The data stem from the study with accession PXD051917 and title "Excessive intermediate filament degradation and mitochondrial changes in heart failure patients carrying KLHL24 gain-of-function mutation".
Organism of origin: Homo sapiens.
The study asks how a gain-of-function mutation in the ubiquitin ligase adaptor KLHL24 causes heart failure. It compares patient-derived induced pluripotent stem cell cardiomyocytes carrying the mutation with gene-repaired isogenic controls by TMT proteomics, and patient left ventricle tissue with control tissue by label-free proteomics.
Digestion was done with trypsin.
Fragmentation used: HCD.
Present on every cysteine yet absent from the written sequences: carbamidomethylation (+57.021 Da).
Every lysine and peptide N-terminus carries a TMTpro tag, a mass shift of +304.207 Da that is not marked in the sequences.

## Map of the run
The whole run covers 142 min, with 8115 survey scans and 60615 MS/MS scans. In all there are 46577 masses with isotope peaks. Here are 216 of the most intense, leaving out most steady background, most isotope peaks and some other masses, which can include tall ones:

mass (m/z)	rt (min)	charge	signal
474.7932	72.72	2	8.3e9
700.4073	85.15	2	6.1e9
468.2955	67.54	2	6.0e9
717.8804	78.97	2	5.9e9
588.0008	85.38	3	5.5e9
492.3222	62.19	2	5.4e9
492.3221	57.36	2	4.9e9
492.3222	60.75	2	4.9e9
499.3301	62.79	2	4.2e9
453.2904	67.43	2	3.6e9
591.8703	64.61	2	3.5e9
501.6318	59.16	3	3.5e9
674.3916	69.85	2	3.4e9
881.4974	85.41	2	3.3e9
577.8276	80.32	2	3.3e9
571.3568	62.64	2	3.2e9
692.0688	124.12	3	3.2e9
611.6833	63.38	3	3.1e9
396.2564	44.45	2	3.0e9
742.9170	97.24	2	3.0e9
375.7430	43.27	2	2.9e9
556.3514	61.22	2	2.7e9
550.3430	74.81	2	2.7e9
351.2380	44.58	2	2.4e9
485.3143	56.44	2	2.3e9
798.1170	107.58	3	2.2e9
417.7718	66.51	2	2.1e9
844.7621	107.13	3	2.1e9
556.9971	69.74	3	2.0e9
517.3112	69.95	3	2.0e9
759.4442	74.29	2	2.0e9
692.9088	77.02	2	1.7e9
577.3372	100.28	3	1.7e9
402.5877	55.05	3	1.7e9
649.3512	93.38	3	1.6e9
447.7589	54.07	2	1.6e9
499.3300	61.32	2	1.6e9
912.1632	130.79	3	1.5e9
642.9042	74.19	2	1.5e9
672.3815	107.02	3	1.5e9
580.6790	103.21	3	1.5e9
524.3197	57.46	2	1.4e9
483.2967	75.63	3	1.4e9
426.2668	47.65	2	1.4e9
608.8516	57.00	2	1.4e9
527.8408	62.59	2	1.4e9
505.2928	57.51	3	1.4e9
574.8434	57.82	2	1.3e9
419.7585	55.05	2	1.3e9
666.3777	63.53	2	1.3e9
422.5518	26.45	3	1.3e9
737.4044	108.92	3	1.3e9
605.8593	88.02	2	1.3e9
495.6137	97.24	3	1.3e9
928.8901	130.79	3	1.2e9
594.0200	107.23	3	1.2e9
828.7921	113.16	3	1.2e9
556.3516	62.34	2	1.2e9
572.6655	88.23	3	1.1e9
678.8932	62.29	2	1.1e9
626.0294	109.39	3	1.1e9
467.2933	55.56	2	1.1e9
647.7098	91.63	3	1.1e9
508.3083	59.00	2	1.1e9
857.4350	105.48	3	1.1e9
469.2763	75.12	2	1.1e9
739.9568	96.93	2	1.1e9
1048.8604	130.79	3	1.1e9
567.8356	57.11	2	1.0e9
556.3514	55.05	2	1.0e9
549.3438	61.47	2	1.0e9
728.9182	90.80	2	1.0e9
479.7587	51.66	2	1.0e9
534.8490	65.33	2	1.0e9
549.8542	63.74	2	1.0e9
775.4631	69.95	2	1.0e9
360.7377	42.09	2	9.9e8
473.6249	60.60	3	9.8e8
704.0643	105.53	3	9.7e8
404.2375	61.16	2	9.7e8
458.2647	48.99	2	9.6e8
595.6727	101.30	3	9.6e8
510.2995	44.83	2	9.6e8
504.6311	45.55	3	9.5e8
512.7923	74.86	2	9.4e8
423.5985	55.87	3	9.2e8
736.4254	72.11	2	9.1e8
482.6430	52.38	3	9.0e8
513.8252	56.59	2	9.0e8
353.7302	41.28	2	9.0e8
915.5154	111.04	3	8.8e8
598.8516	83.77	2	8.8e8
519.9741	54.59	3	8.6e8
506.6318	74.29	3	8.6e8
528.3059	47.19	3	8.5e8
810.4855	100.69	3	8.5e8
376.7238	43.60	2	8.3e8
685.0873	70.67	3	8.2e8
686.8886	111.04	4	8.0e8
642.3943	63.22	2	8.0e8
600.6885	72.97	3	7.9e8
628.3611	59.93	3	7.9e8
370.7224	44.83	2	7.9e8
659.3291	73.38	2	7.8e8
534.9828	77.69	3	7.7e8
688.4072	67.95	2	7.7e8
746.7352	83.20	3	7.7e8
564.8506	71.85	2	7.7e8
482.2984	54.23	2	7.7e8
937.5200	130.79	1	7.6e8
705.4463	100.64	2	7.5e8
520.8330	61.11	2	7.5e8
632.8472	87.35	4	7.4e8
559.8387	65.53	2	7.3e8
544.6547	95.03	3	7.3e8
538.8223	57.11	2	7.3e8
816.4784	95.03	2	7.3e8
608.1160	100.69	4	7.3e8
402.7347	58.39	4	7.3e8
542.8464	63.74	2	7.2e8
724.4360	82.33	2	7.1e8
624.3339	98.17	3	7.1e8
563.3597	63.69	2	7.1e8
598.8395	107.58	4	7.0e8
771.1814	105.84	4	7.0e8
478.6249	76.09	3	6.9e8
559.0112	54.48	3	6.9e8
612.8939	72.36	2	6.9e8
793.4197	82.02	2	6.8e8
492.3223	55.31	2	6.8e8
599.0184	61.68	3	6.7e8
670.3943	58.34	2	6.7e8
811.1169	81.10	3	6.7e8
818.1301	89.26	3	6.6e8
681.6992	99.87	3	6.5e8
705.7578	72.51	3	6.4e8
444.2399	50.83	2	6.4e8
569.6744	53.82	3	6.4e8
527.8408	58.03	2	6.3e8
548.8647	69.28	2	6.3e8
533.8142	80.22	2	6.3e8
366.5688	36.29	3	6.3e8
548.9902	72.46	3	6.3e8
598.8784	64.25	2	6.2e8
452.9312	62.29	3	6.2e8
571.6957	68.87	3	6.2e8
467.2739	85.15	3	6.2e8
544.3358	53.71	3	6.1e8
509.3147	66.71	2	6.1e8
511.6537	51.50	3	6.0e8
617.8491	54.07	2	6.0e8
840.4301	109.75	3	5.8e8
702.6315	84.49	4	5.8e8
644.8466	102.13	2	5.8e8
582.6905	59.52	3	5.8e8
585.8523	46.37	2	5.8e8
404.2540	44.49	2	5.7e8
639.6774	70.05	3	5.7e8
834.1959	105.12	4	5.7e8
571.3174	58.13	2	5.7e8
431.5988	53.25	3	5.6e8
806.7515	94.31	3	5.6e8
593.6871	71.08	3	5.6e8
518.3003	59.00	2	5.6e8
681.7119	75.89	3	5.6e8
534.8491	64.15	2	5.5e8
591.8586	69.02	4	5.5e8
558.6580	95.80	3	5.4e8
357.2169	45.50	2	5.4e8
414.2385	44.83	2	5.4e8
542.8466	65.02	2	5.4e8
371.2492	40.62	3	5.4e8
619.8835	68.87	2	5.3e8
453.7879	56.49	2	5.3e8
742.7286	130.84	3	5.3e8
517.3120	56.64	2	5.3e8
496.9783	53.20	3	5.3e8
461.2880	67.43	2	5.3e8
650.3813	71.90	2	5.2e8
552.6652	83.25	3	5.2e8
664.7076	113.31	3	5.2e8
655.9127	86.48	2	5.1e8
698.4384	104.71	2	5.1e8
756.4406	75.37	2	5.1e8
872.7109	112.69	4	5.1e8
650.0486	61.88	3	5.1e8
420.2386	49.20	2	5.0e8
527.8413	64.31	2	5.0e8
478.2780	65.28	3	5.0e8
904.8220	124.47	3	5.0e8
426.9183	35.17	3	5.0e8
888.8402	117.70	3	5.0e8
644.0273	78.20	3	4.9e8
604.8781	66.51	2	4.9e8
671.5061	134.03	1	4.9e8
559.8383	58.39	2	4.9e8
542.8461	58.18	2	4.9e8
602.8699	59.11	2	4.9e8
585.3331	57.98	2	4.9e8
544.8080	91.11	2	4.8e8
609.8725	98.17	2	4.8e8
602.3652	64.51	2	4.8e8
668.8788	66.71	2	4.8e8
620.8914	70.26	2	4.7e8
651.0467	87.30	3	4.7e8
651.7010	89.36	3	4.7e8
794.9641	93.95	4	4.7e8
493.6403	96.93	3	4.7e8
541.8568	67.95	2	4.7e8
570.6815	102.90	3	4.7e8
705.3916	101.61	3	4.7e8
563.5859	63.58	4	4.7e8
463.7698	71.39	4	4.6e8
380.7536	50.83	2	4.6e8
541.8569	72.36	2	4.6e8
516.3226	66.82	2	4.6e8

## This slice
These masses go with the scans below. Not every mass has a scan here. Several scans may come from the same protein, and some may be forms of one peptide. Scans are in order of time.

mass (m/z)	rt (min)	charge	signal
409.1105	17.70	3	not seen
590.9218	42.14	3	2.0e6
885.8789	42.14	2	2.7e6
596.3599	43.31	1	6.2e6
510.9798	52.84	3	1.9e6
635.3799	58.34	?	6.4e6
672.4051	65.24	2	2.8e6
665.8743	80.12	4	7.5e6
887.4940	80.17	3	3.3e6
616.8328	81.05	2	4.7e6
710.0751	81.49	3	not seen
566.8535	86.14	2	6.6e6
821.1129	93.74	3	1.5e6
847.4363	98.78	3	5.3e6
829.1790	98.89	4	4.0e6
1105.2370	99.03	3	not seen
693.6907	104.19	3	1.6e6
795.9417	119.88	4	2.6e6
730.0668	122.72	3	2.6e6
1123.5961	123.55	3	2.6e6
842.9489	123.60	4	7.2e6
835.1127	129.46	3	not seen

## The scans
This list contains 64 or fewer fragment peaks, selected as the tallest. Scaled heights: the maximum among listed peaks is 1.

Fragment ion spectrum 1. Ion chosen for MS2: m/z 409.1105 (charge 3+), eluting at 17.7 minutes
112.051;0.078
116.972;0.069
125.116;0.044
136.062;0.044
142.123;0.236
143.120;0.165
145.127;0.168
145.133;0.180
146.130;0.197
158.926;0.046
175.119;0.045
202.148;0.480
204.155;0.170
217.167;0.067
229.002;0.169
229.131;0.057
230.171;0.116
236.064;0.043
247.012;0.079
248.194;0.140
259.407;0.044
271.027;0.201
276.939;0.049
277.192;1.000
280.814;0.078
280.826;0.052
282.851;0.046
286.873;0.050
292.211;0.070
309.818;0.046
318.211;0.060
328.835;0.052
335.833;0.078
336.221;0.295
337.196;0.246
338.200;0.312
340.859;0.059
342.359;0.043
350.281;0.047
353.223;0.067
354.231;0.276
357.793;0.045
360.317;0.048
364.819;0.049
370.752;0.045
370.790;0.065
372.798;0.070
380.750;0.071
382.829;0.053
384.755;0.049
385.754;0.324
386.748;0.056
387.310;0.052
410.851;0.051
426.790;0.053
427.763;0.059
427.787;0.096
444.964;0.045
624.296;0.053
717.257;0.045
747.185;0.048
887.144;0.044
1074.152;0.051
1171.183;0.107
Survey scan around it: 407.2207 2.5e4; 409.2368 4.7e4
Sequence: unassigned

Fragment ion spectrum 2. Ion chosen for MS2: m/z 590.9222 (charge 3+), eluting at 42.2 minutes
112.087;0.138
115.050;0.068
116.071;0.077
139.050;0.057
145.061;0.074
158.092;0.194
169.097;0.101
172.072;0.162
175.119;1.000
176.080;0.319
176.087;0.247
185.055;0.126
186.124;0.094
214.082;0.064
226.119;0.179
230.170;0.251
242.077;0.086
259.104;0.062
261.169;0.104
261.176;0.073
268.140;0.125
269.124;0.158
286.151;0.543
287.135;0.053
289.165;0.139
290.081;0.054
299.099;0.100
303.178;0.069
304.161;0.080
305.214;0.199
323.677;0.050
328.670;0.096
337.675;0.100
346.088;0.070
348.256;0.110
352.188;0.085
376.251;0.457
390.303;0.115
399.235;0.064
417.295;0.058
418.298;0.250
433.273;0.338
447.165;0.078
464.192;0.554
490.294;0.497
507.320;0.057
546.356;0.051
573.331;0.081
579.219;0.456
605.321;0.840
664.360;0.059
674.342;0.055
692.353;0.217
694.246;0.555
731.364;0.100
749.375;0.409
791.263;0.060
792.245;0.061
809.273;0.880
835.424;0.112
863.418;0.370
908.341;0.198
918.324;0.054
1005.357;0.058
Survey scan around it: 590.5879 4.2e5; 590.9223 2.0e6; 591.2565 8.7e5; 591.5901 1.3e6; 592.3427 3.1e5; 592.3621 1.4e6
Sequence: AGGDSGNVDDDCER
Conf.: 0.99
Lower-ranked matches: none close
Source protein: Ubiquitin carboxyl-terminal hydrolase 47 (USP47, Q96K76)
Assignments: 112.09 -> imm R-NH3 | 115.05 -> int GG | 145.06 -> int SG | 158.09 -> y1-NH3 | 172.07 -> int GN | 175.12 -> y1 | 259.10 -> int SGN | 286.15 -> y2-H2O | 287.14 -> y2-NH3 | 290.08 -> int CE | 304.16 -> y2 | 305.21 -> intact tag | 346.09 -> int DDD | 348.26 -> a1 | 376.25 -> b1 | 433.27 -> b2 | 447.17 -> y3-NH3 | 464.19 -> y3 | 490.29 -> b3 | 579.22 -> y4 | 605.32 -> b4 | 664.36 -> a5 | 674.34 -> b5-H2O | 692.35 -> b5 | 694.25 -> y5 | 731.36 -> b6-H2O | 749.38 -> b6 | 791.26 -> y6-H2O | 792.25 -> y6-NH3 | 809.27 -> y6 | 835.42 -> a7 | 863.42 -> b7 | 908.34 -> y7 | 1005.36 -> y8-NH3

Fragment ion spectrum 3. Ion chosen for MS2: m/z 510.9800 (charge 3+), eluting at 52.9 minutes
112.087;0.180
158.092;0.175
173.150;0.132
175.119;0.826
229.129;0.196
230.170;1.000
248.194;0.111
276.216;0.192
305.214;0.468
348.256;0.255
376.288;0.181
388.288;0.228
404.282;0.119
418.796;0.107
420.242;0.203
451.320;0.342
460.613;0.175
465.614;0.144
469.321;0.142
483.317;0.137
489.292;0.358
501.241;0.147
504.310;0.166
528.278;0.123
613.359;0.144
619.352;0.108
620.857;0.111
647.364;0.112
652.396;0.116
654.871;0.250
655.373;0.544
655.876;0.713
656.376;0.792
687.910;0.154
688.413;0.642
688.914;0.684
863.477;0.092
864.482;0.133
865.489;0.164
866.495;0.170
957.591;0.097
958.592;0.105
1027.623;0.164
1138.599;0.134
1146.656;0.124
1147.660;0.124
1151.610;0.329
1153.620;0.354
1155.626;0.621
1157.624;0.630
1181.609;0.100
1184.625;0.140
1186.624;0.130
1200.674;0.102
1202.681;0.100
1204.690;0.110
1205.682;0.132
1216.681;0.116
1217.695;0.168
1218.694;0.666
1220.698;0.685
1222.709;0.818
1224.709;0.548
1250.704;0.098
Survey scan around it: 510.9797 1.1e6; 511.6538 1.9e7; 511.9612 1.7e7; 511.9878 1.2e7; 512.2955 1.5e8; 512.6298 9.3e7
Sequence: AQPPKPER
Conf.: 0.85
Lower-ranked matches: none close
Source protein: NHS-like protein 3 (NHSL3, Q9P206)
Assignments: 112.09 -> imm R-NH3 | 158.09 -> y1-NH3 | 175.12 -> y1 | 305.21 -> intact tag | 348.26 -> a1 | 504.31 -> b2 | 1027.62 -> y6

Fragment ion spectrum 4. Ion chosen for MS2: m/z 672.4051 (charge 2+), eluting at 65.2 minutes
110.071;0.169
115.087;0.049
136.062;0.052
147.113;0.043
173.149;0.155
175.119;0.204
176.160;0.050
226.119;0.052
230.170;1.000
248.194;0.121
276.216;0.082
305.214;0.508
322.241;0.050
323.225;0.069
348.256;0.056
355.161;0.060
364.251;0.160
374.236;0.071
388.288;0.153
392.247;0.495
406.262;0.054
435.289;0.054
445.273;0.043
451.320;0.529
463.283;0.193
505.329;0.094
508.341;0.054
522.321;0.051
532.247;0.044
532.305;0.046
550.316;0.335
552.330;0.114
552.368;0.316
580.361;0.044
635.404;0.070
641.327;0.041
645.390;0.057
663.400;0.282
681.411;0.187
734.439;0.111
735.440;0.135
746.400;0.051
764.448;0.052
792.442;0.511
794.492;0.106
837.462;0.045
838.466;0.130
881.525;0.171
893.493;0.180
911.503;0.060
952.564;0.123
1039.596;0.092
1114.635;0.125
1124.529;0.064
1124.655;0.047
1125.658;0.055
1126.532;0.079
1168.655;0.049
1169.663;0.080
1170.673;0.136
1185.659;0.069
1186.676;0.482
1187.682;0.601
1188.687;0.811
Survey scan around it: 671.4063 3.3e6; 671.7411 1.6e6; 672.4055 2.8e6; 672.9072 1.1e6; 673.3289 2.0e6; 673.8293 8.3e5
Sequence: SASLETK
Conf.: 0.99
Lower-ranked matches: none close
Source protein: Tight junction protein 1 (TJP1, Q07157)
Assignments: 305.21 -> intact tag | 364.25 -> a1 | 392.25 -> b1 | 435.29 -> a2 | 445.27 -> b2-H2O | 451.32 -> y1 | 463.28 -> b2 | 522.32 -> a3 | 532.31 -> b3-H2O | 550.32 -> b3 | 552.37 -> y2 | 635.40 -> a4 | 645.39 -> b4-H2O | 663.40 -> b4 | 681.41 -> y3 | 764.45 -> a5 | 792.44 -> b5 | 794.49 -> y4 | 881.53 -> y5 | 893.49 -> b6 | 952.56 -> y6

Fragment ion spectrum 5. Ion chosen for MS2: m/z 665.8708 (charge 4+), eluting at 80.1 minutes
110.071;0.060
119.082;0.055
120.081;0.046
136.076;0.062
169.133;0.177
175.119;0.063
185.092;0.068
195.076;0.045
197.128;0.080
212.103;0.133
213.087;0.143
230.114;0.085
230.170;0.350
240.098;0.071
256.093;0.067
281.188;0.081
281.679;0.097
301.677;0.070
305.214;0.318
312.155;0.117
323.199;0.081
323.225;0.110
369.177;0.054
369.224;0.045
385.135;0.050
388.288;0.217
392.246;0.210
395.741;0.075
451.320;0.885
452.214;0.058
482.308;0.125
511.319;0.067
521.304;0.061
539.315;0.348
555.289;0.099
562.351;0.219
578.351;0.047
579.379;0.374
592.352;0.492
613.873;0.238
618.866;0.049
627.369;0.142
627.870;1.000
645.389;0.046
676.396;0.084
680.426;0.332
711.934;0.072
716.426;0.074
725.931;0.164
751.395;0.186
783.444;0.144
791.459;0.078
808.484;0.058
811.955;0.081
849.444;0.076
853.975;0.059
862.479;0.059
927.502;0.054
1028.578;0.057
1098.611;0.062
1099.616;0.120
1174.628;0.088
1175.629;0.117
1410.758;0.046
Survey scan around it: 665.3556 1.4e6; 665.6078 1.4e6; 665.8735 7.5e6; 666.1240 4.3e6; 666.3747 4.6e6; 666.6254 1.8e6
Sequence: SFPDKAPVN(+0.98)GTEQTQK
Conf.: 0.99
Lower-ranked matches: none close
Source protein: Tight junction protein 1 (TJP1, Q07157)
Assignments: 120.08 -> imm F | 169.13 -> int PV-CO | 185.09 -> int PD-CO | 197.13 -> int PV | 212.10 -> int QT-H2O | 213.09 -> int PD | 230.11 -> int QT | 281.68 -> y2-NH3^2 | 305.21 -> intact tag | 312.16 -> int PVN(+0.98) | 369.18 -> int PVN(+0.98)G | 392.25 -> b1 | 395.74 -> y4-H2O^2 | 451.32 -> y1 | 511.32 -> a2 | 521.30 -> b2-H2O | 539.32 -> b2 | 562.35 -> y2-NH3 | 579.38 -> y2 | 592.35 -> b5^2 | 618.87 -> b6-H2O^2 | 627.87 -> b6^2 | 645.39 -> int PDK | 676.40 -> b7^2 | 680.43 -> y3 | 716.43 -> int PDKA | 725.93 -> b8^2 | 751.40 -> b4 | 783.44 -> b9^2 | 791.46 -> y4-NH3 | 808.48 -> y4 | 811.96 -> b10^2 | 862.48 -> b11^2

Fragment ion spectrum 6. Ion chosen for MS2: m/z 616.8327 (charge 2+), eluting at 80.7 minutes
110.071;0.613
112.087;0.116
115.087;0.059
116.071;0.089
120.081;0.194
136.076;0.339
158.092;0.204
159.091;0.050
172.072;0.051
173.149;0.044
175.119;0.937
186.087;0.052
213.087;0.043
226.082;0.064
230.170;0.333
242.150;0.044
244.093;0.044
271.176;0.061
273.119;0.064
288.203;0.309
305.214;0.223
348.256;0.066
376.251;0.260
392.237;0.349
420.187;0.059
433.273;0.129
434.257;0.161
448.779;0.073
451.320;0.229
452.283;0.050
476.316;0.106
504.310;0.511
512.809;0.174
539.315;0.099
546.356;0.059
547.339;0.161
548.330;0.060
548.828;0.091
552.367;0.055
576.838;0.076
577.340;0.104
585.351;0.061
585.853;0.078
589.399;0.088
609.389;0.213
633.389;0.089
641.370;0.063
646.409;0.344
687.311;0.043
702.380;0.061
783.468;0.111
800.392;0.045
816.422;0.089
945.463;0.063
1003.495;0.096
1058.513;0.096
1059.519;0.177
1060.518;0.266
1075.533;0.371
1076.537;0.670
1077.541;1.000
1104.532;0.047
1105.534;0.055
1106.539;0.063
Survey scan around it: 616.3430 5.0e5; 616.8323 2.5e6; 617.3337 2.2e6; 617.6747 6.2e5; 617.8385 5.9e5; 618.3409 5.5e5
Sequence: QLSYFDR
Conf.: 0.95
Lower-ranked matches: none close
Source protein: Tight junction protein 1 (TJP1, Q07157)
Assignments: 112.09 -> imm R-NH3 | 120.08 -> imm F | 136.08 -> imm Y | 158.09 -> y1-NH3 | 175.12 -> y1 | 273.12 -> y2-NH3 | 305.21 -> intact tag | 420.19 -> y3-NH3 | 433.27 -> b1 | 546.36 -> b2 | 633.39 -> b3 | 687.31 -> y5 | 800.39 -> y6

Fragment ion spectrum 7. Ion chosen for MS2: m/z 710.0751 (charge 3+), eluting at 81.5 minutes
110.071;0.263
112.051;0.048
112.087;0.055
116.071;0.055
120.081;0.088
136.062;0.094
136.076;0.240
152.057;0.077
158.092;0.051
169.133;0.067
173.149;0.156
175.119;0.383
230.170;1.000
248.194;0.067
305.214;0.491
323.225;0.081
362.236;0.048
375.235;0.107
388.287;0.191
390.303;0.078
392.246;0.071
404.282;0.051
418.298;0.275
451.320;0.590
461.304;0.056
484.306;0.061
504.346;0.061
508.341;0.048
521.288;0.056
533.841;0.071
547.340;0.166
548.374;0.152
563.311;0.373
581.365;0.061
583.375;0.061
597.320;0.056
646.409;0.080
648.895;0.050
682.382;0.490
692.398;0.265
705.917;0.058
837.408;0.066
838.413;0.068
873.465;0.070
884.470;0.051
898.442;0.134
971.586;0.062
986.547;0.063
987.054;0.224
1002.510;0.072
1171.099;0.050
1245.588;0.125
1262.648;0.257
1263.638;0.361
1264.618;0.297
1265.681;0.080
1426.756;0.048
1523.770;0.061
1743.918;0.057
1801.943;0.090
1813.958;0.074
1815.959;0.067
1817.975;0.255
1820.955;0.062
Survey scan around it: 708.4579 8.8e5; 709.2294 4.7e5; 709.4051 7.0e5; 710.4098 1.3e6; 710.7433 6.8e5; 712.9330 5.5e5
Sequence: LEYYENEKK
Conf.: 0.99
Lower-ranked matches: none close
Source protein: Insulin receptor substrate 1 (IRS1, P35568)
Assignments: 136.08 -> imm Y | 305.21 -> intact tag | 390.30 -> a1 | 418.30 -> b1 | 451.32 -> y1 | 547.34 -> b2 | 692.40 -> b3-H2O | 873.47 -> b4 | 1002.51 -> b5 | 1245.59 -> b7

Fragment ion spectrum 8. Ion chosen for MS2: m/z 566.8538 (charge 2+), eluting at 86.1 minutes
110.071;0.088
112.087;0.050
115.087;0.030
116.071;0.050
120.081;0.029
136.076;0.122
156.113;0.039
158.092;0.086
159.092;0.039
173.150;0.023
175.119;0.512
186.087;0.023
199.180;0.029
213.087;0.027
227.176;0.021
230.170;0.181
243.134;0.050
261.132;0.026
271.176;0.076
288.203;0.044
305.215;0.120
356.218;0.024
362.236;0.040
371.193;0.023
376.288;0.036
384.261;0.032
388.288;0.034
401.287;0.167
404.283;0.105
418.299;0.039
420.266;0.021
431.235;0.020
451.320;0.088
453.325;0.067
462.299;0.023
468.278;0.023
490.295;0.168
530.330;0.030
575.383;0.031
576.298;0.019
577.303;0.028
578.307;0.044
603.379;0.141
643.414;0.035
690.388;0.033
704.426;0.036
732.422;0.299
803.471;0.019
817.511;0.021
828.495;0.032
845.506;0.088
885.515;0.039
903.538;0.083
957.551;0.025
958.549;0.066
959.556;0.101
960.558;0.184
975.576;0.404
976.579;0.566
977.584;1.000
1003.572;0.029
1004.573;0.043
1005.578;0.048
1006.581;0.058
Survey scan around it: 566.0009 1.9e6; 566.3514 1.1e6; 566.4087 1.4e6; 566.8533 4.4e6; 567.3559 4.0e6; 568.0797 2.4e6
Sequence: GQLELLR
Conf.: 0.99
Lower-ranked matches: none close
Source protein: Protein-lysine N-trimethyltransferase SMYD5 (SMYD5, Q6GMV2)
Assignments: 112.09 -> imm R-NH3 | 158.09 -> y1-NH3 | 175.12 -> y1 | 271.18 -> y2-NH3 | 288.20 -> y2 | 305.22 -> intact tag | 356.22 -> int LEL | 362.24 -> b1 | 371.19 -> int QLE | 384.26 -> y3-NH3 | 401.29 -> y3 | 462.30 -> a2 | 490.30 -> b2 | 530.33 -> y4 | 575.38 -> a3 | 603.38 -> b3 | 643.41 -> y5 | 704.43 -> a4 | 732.42 -> b4 | 817.51 -> a5 | 845.51 -> b5

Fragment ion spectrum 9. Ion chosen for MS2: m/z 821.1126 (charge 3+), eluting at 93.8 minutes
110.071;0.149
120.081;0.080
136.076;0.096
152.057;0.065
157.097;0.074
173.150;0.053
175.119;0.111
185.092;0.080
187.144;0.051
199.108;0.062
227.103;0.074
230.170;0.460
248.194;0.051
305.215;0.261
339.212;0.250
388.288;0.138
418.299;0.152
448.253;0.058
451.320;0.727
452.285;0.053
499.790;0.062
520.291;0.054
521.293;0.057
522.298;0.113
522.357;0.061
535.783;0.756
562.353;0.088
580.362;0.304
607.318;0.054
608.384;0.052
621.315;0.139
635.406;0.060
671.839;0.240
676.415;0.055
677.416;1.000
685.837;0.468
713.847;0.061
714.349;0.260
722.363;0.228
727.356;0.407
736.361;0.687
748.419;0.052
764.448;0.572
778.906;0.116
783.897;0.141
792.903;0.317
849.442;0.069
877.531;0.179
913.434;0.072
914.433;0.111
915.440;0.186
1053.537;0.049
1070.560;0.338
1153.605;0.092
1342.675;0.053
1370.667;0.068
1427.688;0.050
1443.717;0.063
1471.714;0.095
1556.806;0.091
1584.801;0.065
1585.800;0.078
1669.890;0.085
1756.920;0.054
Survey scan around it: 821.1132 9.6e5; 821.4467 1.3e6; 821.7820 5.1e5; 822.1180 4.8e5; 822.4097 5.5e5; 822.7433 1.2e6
Sequence: FRSPYDGNETLLSPEK
Conf.: 0.99
Lower-ranked matches: none close
Source protein: Queuine tRNA-ribosyltransferase catalytic subunit 1 (QTRT1, Q9BXR0)
Assignments: 120.08 -> imm F | 136.08 -> imm Y | 157.10 -> int SP-CO | 185.09 -> int SP | 199.11 -> int PE-CO | 227.10 -> int PE | 305.22 -> intact tag | 339.21 -> y3^2 | 451.32 -> y1 | 452.29 -> b1 | 535.78 -> b6^2 | 562.35 -> y2-H2O | 580.36 -> y2 | 608.38 -> b2 | 621.32 -> b8^2 | 677.42 -> y3 | 685.84 -> b9^2 | 727.36 -> b10-H2O^2 | 736.36 -> b10^2 | 764.45 -> y4 | 783.90 -> b11-H2O^2 | 792.90 -> b11^2 | 849.44 -> b12^2 | 877.53 -> y5 | 1053.54 -> b6-NH3 | 1070.56 -> b6 | 1342.68 -> a9 | 1370.67 -> b9 | 1443.72 -> a10 | 1471.71 -> b10 | 1556.81 -> a11 | 1584.80 -> b11 | 1585.80 -> b11+i

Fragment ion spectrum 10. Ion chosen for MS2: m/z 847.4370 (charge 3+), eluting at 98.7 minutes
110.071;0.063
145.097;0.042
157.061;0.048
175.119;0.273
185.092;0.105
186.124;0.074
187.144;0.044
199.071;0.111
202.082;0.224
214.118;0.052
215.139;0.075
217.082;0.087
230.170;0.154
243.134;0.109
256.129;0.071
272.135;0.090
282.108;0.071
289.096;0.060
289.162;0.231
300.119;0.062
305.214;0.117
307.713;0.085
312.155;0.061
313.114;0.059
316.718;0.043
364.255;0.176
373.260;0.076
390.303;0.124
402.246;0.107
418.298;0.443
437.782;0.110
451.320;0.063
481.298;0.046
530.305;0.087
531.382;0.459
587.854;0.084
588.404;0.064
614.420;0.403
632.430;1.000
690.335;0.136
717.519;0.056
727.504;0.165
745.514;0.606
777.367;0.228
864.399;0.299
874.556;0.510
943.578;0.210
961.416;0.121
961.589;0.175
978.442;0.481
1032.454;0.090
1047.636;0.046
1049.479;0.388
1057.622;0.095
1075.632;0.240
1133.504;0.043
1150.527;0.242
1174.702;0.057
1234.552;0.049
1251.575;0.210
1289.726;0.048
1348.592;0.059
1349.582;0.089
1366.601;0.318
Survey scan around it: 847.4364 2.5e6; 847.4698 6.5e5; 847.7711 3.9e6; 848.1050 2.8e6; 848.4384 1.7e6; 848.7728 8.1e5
Sequence: ILTLESNVDTTANSSCQINR
Conf.: 0.99
Lower-ranked matches: none close
Source protein: Striatin (STRN, O43815)
Assignments: 175.12 -> y1 | 186.12 -> int NV-CO | 187.14 -> int LT-CO | 199.07 -> int ES-H2O | 202.08 -> int SN | 214.12 -> int NV | 215.14 -> int LT | 217.08 -> int ES | 243.13 -> int LE | 272.14 -> y2-NH3 | 289.10 -> int CQ | 289.16 -> y2 | 305.21 -> intact tag | 390.30 -> a1 | 402.25 -> y3 | 418.30 -> b1 | 530.31 -> y4 | 531.38 -> b2 | 614.42 -> b3-H2O | 632.43 -> b3 | 690.34 -> y5 | 717.52 -> a4 | 727.50 -> b4-H2O | 745.51 -> b4 | 777.37 -> y6 | 864.40 -> y7 | 874.56 -> b5 | 943.58 -> b6-H2O | 961.42 -> y8-NH3 | 961.59 -> b6 | 978.44 -> y8 | 1032.45 -> y9-NH3 | 1047.64 -> a7 | 1049.48 -> y9 | 1057.62 -> b7-H2O | 1075.63 -> b7 | 1133.50 -> y10-NH3 | 1150.53 -> y10 | 1174.70 -> b8 | 1234.55 -> y11-NH3 | 1251.58 -> y11 | 1289.73 -> b9 | 1348.59 -> y12-H2O | 1349.58 -> y12-NH3 | 1366.60 -> y12

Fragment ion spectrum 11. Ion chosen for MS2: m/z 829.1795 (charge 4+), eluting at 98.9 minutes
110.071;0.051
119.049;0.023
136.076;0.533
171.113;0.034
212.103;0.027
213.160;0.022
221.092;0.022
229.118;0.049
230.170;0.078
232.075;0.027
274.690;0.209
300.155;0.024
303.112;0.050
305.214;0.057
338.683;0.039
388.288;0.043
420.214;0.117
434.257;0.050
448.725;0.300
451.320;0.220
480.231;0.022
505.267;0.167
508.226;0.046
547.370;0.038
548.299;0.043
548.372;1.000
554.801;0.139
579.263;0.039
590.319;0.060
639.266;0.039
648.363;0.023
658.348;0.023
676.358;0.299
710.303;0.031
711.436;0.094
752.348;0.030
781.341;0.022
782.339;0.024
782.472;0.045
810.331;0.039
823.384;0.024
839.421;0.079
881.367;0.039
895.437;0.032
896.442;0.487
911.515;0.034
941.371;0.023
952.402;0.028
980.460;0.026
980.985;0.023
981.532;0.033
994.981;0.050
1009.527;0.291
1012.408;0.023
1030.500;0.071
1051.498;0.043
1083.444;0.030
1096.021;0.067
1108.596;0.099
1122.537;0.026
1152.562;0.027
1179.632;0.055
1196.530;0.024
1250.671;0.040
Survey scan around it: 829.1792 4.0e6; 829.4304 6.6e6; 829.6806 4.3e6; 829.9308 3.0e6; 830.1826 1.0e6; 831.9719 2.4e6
Sequence: EGGQYGLVAACAAGGQGHAMIVEAYPK
Conf.: 0.99
Lower-ranked matches: none close
Source protein: Trifunctional enzyme subunit beta, mitochondrial (HADHB, P55084)
Assignments: 110.07 -> imm H | 136.08 -> imm Y | 171.11 -> int GL | 213.16 -> int LV | 221.09 -> int YG | 229.12 -> int VE | 232.08 -> int AC | 274.69 -> y2^2 | 300.16 -> int VEA | 303.11 -> int AAC | 305.21 -> intact tag | 434.26 -> b1 | 451.32 -> y1 | 548.30 -> b3 | 548.37 -> y2 | 648.36 -> a4 | 658.35 -> b4-H2O | 676.36 -> b4 | 711.44 -> y3 | 782.47 -> y4 | 839.42 -> b5 | 896.44 -> b6 | 911.52 -> y5 | 981.53 -> a7 | 994.98 -> b18^2 | 1009.53 -> b7 | 1030.50 -> b19^2 | 1096.02 -> b20^2 | 1108.60 -> b8 | 1152.56 -> b21^2 | 1179.63 -> b9 | 1250.67 -> b10

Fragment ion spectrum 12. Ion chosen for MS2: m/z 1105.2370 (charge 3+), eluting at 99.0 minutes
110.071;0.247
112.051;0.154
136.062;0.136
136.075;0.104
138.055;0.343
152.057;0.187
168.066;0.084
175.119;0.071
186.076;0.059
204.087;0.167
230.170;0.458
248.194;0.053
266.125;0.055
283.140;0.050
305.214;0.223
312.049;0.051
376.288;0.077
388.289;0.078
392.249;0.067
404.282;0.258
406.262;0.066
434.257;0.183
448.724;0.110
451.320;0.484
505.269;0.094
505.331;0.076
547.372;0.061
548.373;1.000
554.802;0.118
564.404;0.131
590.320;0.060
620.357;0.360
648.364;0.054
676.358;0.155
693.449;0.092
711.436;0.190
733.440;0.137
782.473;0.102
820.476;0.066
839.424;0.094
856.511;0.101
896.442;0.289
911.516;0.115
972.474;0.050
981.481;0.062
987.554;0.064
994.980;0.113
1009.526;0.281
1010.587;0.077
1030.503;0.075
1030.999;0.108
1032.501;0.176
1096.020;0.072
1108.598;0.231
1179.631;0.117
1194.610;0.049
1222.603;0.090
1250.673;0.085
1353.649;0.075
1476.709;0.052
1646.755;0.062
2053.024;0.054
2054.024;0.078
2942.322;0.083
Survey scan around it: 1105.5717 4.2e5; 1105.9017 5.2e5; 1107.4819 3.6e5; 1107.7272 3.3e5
Same neutral mass as scan 11, at another charge and at about the same time. The peaks in common include scan 11's b18^2, b19^2, b20^2, y1, y2, y3, y4 and y5.
Sequence: EGGQYGLVAACAAGGQGHAMIVEAYPK
Conf.: 0.99
Lower-ranked matches: none close
Source protein: Trifunctional enzyme subunit beta, mitochondrial (HADHB, P55084)
Assignments: 110.07 -> imm H | 136.08 -> imm Y | 266.13 -> int GHA | 305.21 -> intact tag | 406.26 -> a1 | 434.26 -> b1 | 451.32 -> y1 | 548.37 -> y2 | 648.36 -> a4 | 676.36 -> b4 | 711.44 -> y3 | 782.47 -> y4 | 839.42 -> b5 | 896.44 -> b6 | 911.52 -> y5 | 994.98 -> b18^2 | 1009.53 -> b7 | 1010.59 -> y6 | 1030.50 -> b19^2 | 1031.00 -> b19^2+i | 1096.02 -> b20^2 | 1108.60 -> b8 | 1179.63 -> b9 | 1250.67 -> b10

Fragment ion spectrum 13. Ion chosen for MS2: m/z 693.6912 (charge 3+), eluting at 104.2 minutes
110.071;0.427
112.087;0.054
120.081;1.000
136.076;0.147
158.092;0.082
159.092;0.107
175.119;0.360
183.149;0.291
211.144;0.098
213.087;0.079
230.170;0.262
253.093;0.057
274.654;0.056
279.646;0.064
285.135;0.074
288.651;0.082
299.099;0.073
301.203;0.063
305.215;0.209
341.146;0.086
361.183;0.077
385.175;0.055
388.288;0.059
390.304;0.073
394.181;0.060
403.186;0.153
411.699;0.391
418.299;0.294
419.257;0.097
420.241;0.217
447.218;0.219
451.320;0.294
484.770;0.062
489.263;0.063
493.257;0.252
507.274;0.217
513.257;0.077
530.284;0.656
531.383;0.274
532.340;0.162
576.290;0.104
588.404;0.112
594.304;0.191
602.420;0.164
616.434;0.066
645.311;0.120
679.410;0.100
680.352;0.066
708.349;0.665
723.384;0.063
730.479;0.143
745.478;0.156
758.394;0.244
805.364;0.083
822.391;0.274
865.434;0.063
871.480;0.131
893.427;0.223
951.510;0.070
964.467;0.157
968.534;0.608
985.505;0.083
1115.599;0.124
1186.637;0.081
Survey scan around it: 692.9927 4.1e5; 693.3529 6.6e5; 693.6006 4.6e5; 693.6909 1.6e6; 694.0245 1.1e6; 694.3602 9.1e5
Sequence: DSSNNAAFPILDHFAR
Conf.: 0.99
Lower-ranked matches: none close
Source protein: Serine/threonine-protein kinase LMTK2 (LMTK2, Q8IWU2)
Assignments: 110.07 -> imm H | 112.09 -> imm R-NH3 | 120.08 -> imm F | 158.09 -> y1-NH3 | 175.12 -> y1 | 183.15 -> int PI-CO | 211.14 -> int PI | 253.09 -> int DH | 285.14 -> int HF | 305.22 -> intact tag | 420.24 -> b1 | 484.77 -> y8^2 | 489.26 -> b2-H2O | 507.27 -> b2 | 513.26 -> y4-NH3 | 530.28 -> y4 | 576.29 -> b3-H2O | 594.30 -> b3 | 645.31 -> y5 | 680.35 -> a4 | 708.35 -> b4 | 723.38 -> int PILDHF | 758.39 -> y6 | 805.36 -> b5-NH3 | 822.39 -> b5 | 865.43 -> a6 | 871.48 -> y7 | 893.43 -> b6 | 951.51 -> y8-NH3 | 964.47 -> b7 | 968.53 -> y8 | 1115.60 -> y9 | 1186.64 -> y10

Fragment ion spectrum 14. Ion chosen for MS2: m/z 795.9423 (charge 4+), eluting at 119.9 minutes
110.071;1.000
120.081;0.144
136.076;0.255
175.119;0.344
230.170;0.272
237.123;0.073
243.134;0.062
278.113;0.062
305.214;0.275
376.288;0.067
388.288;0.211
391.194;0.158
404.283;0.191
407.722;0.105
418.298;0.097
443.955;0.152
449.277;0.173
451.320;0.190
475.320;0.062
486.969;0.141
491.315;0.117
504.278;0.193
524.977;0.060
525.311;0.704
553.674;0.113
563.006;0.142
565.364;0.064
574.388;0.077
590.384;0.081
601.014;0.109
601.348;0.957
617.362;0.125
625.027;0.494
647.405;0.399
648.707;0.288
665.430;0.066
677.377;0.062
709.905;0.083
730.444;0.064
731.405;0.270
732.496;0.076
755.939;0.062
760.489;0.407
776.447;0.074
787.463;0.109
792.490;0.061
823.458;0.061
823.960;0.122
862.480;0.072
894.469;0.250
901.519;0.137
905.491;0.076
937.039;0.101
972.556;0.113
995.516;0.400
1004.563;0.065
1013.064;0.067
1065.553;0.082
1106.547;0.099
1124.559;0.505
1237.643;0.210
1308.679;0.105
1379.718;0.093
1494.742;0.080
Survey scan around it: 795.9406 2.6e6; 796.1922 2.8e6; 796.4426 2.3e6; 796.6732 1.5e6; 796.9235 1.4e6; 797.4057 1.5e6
Sequence: VSVGIHKEDIDAAIETYNLLSER
Conf.: 0.99
Lower-ranked matches: none close
Source protein: Ribonucleoside-diphosphate reductase large subunit (RRM1, P23921)
Assignments: 110.07 -> imm H | 136.08 -> imm Y | 175.12 -> y1 | 243.13 -> int IE | 278.11 -> int YN | 305.21 -> intact tag | 376.29 -> a1 | 391.19 -> y3 | 404.28 -> b1 | 443.96 -> b7^3 | 449.28 -> b6^2 | 486.97 -> b8^3 | 491.32 -> b2 | 504.28 -> y4 | 525.31 -> b9^3 | 563.01 -> b10^3 | 590.38 -> b3 | 601.35 -> b11^3 | 617.36 -> y5 | 625.03 -> b12^3 | 647.41 -> b4 | 648.71 -> b13^3 | 665.43 -> b7^2 | 677.38 -> int KED | 731.41 -> y6 | 732.50 -> a5 | 760.49 -> b5 | 787.46 -> b9^2 | 894.47 -> y7 | 901.52 -> b11^2 | 937.04 -> b12^2 | 972.56 -> b13^2 | 995.52 -> y8 | 1106.55 -> y9-H2O | 1124.56 -> y9 | 1237.64 -> y10 | 1308.68 -> y11 | 1379.72 -> y12 | 1494.74 -> y13

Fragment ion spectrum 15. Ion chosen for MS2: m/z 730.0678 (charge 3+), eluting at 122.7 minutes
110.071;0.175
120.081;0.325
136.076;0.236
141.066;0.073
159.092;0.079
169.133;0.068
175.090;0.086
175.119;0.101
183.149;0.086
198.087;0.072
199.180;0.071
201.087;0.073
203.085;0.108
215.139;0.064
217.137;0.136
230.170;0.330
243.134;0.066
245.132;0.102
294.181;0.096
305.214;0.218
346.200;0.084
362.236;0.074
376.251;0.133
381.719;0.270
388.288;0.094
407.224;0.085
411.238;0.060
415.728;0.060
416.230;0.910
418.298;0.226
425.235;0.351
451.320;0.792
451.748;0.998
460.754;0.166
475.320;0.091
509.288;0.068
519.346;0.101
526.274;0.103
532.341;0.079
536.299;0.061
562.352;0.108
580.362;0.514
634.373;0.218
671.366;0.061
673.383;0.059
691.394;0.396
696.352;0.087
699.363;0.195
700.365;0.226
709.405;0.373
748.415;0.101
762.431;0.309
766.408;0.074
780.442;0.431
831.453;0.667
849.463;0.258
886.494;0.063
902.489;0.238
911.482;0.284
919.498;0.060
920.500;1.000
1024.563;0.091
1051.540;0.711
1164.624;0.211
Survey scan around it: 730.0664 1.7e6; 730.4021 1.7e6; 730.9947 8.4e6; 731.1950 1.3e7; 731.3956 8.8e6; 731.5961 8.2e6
Sequence: LTDGASAMLIMAEEK
Conf.: 0.99
Lower-ranked matches: none close
Source protein: Trifunctional enzyme subunit beta, mitochondrial (HADHB, P55084)
Assignments: 175.09 -> int AM-CO | 201.09 -> int AE | 203.09 -> int AM | 217.14 -> int ML-CO | 245.13 -> int ML | 305.21 -> intact tag | 346.20 -> y3-H2O^2 | 381.72 -> y4-H2O^2 | 418.30 -> b1 | 451.32 -> y1 | 519.35 -> b2 | 562.35 -> y2-H2O | 580.36 -> y2 | 634.37 -> b3 | 673.38 -> b4-H2O | 691.39 -> b4 | 709.41 -> y3 | 762.43 -> b5 | 780.44 -> y4 | 831.45 -> b6-H2O | 849.46 -> b6 | 902.49 -> b7-H2O | 911.48 -> y5 | 920.50 -> b7 | 1024.56 -> y6 | 1051.54 -> b8 | 1164.62 -> b9

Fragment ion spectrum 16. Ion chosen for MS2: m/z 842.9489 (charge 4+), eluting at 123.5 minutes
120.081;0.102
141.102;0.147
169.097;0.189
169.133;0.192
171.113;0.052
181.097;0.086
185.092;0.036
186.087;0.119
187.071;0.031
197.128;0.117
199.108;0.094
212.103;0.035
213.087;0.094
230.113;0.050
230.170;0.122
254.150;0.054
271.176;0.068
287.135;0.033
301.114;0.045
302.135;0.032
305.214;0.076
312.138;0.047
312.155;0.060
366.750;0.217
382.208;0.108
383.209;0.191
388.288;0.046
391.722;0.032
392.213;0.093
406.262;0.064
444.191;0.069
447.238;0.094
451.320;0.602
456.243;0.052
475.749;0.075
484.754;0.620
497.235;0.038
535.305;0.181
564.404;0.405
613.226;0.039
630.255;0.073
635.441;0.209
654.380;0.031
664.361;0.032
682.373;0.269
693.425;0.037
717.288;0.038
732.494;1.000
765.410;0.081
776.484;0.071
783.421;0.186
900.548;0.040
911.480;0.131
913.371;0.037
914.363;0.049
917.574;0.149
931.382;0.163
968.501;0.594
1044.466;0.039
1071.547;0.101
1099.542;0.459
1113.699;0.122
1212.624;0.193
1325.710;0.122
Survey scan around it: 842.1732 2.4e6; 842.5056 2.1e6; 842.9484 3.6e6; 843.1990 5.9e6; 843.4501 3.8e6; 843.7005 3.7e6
Sequence: TEFTQGMILPTMNGESVDPVGQPALK
Conf.: 0.99
Lower-ranked matches: none close
Source protein: Activator of 90 kDa heat shock protein ATPase homolog 1 (AHSA1, O95433)
Assignments: 120.08 -> imm F | 141.10 -> int PA-CO | 169.10 -> int PA | 169.13 -> int PV-CO | 171.11 -> int PT-CO | 181.10 -> int PT-H2O | 185.09 -> int DP-CO | 186.09 -> int QG | 187.07 -> int GE | 197.13 -> int PV | 199.11 -> int PT | 212.10 -> int TQ-H2O | 213.09 -> int DP | 230.11 -> int TQ | 254.15 -> int PVG | 287.14 -> int TQG | 301.11 -> int NGE | 302.14 -> int SVD | 305.21 -> intact tag | 312.16 -> int VDP | 366.75 -> y4^2 | 382.21 -> int PVGQ | 406.26 -> b1 | 444.19 -> int PTMN | 451.32 -> y1 | 535.31 -> b2 | 564.40 -> y2 | 630.26 -> int PTMNGE | 635.44 -> y3 | 654.38 -> a3 | 664.36 -> b3-H2O | 682.37 -> b3 | 732.49 -> y4 | 765.41 -> b4-H2O | 783.42 -> b4 | 900.55 -> y6-NH3 | 911.48 -> b5 | 917.57 -> y6 | 968.50 -> b6 | 1071.55 -> a7 | 1099.54 -> b7 | 1113.70 -> y8 | 1212.62 -> b8 | 1325.71 -> b9

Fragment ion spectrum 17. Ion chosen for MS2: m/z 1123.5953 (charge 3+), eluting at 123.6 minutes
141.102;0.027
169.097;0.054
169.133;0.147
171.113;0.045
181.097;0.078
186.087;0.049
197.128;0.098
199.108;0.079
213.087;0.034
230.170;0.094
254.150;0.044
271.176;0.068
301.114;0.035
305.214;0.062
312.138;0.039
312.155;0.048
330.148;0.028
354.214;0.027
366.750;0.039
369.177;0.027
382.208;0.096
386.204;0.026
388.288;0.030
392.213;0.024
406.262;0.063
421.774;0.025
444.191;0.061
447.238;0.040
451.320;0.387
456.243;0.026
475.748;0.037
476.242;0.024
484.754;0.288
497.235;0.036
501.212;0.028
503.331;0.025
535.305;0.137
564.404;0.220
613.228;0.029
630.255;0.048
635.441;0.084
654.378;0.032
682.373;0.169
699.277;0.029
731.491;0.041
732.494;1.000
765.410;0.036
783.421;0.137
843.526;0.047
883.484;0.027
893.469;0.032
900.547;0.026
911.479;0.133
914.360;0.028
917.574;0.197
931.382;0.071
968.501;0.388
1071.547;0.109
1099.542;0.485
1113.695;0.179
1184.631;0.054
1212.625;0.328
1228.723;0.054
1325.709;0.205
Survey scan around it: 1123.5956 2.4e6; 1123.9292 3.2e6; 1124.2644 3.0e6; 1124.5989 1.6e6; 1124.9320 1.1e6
Same neutral mass as scan 16, in a different charge state and at about the same time. The peaks in common include scan 16's b9, y1, y2, y3, y4, y4^2, y6 and y8.
Sequence: TEFTQGMILPTMNGESVDPVGQPALK
Conf.: 0.99
Lower-ranked matches: none close
Source protein: Activator of 90 kDa heat shock protein ATPase homolog 1 (AHSA1, O95433)
Assignments: 141.10 -> int PA-CO | 169.10 -> int PA | 169.13 -> int PV-CO | 171.11 -> int PT-CO | 181.10 -> int PT-H2O | 186.09 -> int QG | 197.13 -> int PV | 199.11 -> int PT | 213.09 -> int DP | 254.15 -> int PVG | 301.11 -> int NGE | 305.21 -> intact tag | 312.14 -> int PTM-H2O | 312.16 -> int VDP | 330.15 -> int PTM | 366.75 -> y4^2 | 369.18 -> int DPVG | 382.21 -> int PVGQ | 406.26 -> b1 | 444.19 -> int PTMN | 451.32 -> y1 | 501.21 -> int PTMNG | 535.31 -> b2 | 564.40 -> y2 | 630.26 -> int PTMNGE | 635.44 -> y3 | 654.38 -> a3 | 682.37 -> b3 | 732.49 -> y4 | 765.41 -> b4-H2O | 783.42 -> b4 | 843.53 -> y5-NH3 | 883.48 -> a5 | 893.47 -> b5-H2O | 900.55 -> y6-NH3 | 911.48 -> b5 | 917.57 -> y6 | 968.50 -> b6 | 1071.55 -> a7 | 1099.54 -> b7 | 1113.70 -> y8 | 1184.63 -> a8 | 1212.63 -> b8 | 1228.72 -> y9 | 1325.71 -> b9

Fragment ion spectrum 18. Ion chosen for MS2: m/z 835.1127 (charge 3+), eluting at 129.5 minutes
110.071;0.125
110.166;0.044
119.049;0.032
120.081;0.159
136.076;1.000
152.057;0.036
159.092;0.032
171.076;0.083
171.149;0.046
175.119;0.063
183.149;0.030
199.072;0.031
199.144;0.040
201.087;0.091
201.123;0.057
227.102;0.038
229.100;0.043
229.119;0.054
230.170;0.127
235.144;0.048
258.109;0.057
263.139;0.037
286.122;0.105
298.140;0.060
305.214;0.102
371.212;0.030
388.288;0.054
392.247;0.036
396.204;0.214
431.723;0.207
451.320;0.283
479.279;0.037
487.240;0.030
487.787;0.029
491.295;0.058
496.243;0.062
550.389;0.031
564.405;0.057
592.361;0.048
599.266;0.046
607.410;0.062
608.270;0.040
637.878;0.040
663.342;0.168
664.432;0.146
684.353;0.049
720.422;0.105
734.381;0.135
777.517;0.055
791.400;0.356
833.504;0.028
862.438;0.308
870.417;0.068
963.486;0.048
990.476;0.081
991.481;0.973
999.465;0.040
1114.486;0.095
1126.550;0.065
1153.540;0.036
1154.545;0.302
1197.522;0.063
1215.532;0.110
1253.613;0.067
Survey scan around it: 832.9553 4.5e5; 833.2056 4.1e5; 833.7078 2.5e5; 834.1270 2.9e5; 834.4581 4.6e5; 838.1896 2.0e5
Sequence: SYEGEEDTPMGLLLGGVK
Conf.: 0.99
Lower-ranked matches: none close
Source protein: Ubiquitin carboxyl-terminal hydrolase 47 (USP47, Q96K76)
Assignments: 136.08 -> imm Y | 286.12 -> int PMG | 305.21 -> intact tag | 392.25 -> b1 | 451.32 -> y1 | 550.39 -> y2 | 607.41 -> y3 | 664.43 -> y4 | 684.35 -> b3 | 777.52 -> y5 | 870.42 -> b5 | 999.47 -> b6 | 1114.49 -> b7 | 1197.52 -> b8-H2O | 1215.53 -> b8

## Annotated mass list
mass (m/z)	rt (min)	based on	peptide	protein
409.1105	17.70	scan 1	unknown	-
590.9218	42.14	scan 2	AGGDSGNVDDDCER	USP47
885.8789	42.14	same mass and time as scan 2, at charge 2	AGGDSGNVDDDCER	USP47
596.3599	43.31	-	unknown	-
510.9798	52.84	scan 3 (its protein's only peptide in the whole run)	AQPPKPER	NHSL3 (rests on one peptide)
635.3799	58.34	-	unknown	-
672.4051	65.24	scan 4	SASLETK	TJP1
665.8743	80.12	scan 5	SFPDKAPVN(+0.98)GTEQTQK	TJP1
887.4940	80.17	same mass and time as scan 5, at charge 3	SFPDKAPVN(+0.98)GTEQTQK	TJP1
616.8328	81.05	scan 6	QLSYFDR	TJP1
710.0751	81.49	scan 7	LEYYENEKK	IRS1
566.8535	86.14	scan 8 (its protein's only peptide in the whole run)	GQLELLR	SMYD5 (rests on one peptide)
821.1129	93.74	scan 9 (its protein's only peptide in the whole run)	FRSPYDGNETLLSPEK	QTRT1 (rests on one peptide)
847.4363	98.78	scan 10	ILTLESNVDTTANSSCQINR	STRN
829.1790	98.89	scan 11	EGGQYGLVAACAAGGQGHAMIVEAYPK	HADHB
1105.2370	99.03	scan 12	EGGQYGLVAACAAGGQGHAMIVEAYPK	HADHB
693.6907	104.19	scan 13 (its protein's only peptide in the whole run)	DSSNNAAFPILDHFAR	LMTK2 (rests on one peptide)
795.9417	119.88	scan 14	VSVGIHKEDIDAAIETYNLLSER	RRM1
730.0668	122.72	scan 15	LTDGASAMLIMAEEK	HADHB
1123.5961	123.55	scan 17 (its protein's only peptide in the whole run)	TEFTQGMILPTMNGESVDPVGQPALK	AHSA1 (rests on one peptide)
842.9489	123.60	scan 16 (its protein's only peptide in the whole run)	TEFTQGMILPTMNGESVDPVGQPALK	AHSA1 (rests on one peptide)
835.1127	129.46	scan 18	SYEGEEDTPMGLLLGGVK	USP47

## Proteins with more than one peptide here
- Scans 2 and 18: 2 peptides of Ubiquitin carboxyl-terminal hydrolase 47 (USP47, Q96K76). These scans cover residues 671-688 and 845-858 of its 1375 residues.
- Scans 4, 5 and 6: 3 peptides of Tight junction protein 1 (TJP1, Q07157). These scans cover residues 1276-1282, 1358-1364 and 1503-1518 of its 1748 residues.
- Scans 11, 12 and 15: 2 peptides of Trifunctional enzyme subunit beta, mitochondrial (HADHB, P55084). These scans cover residues 311-325 and 448-474 of its 474 residues.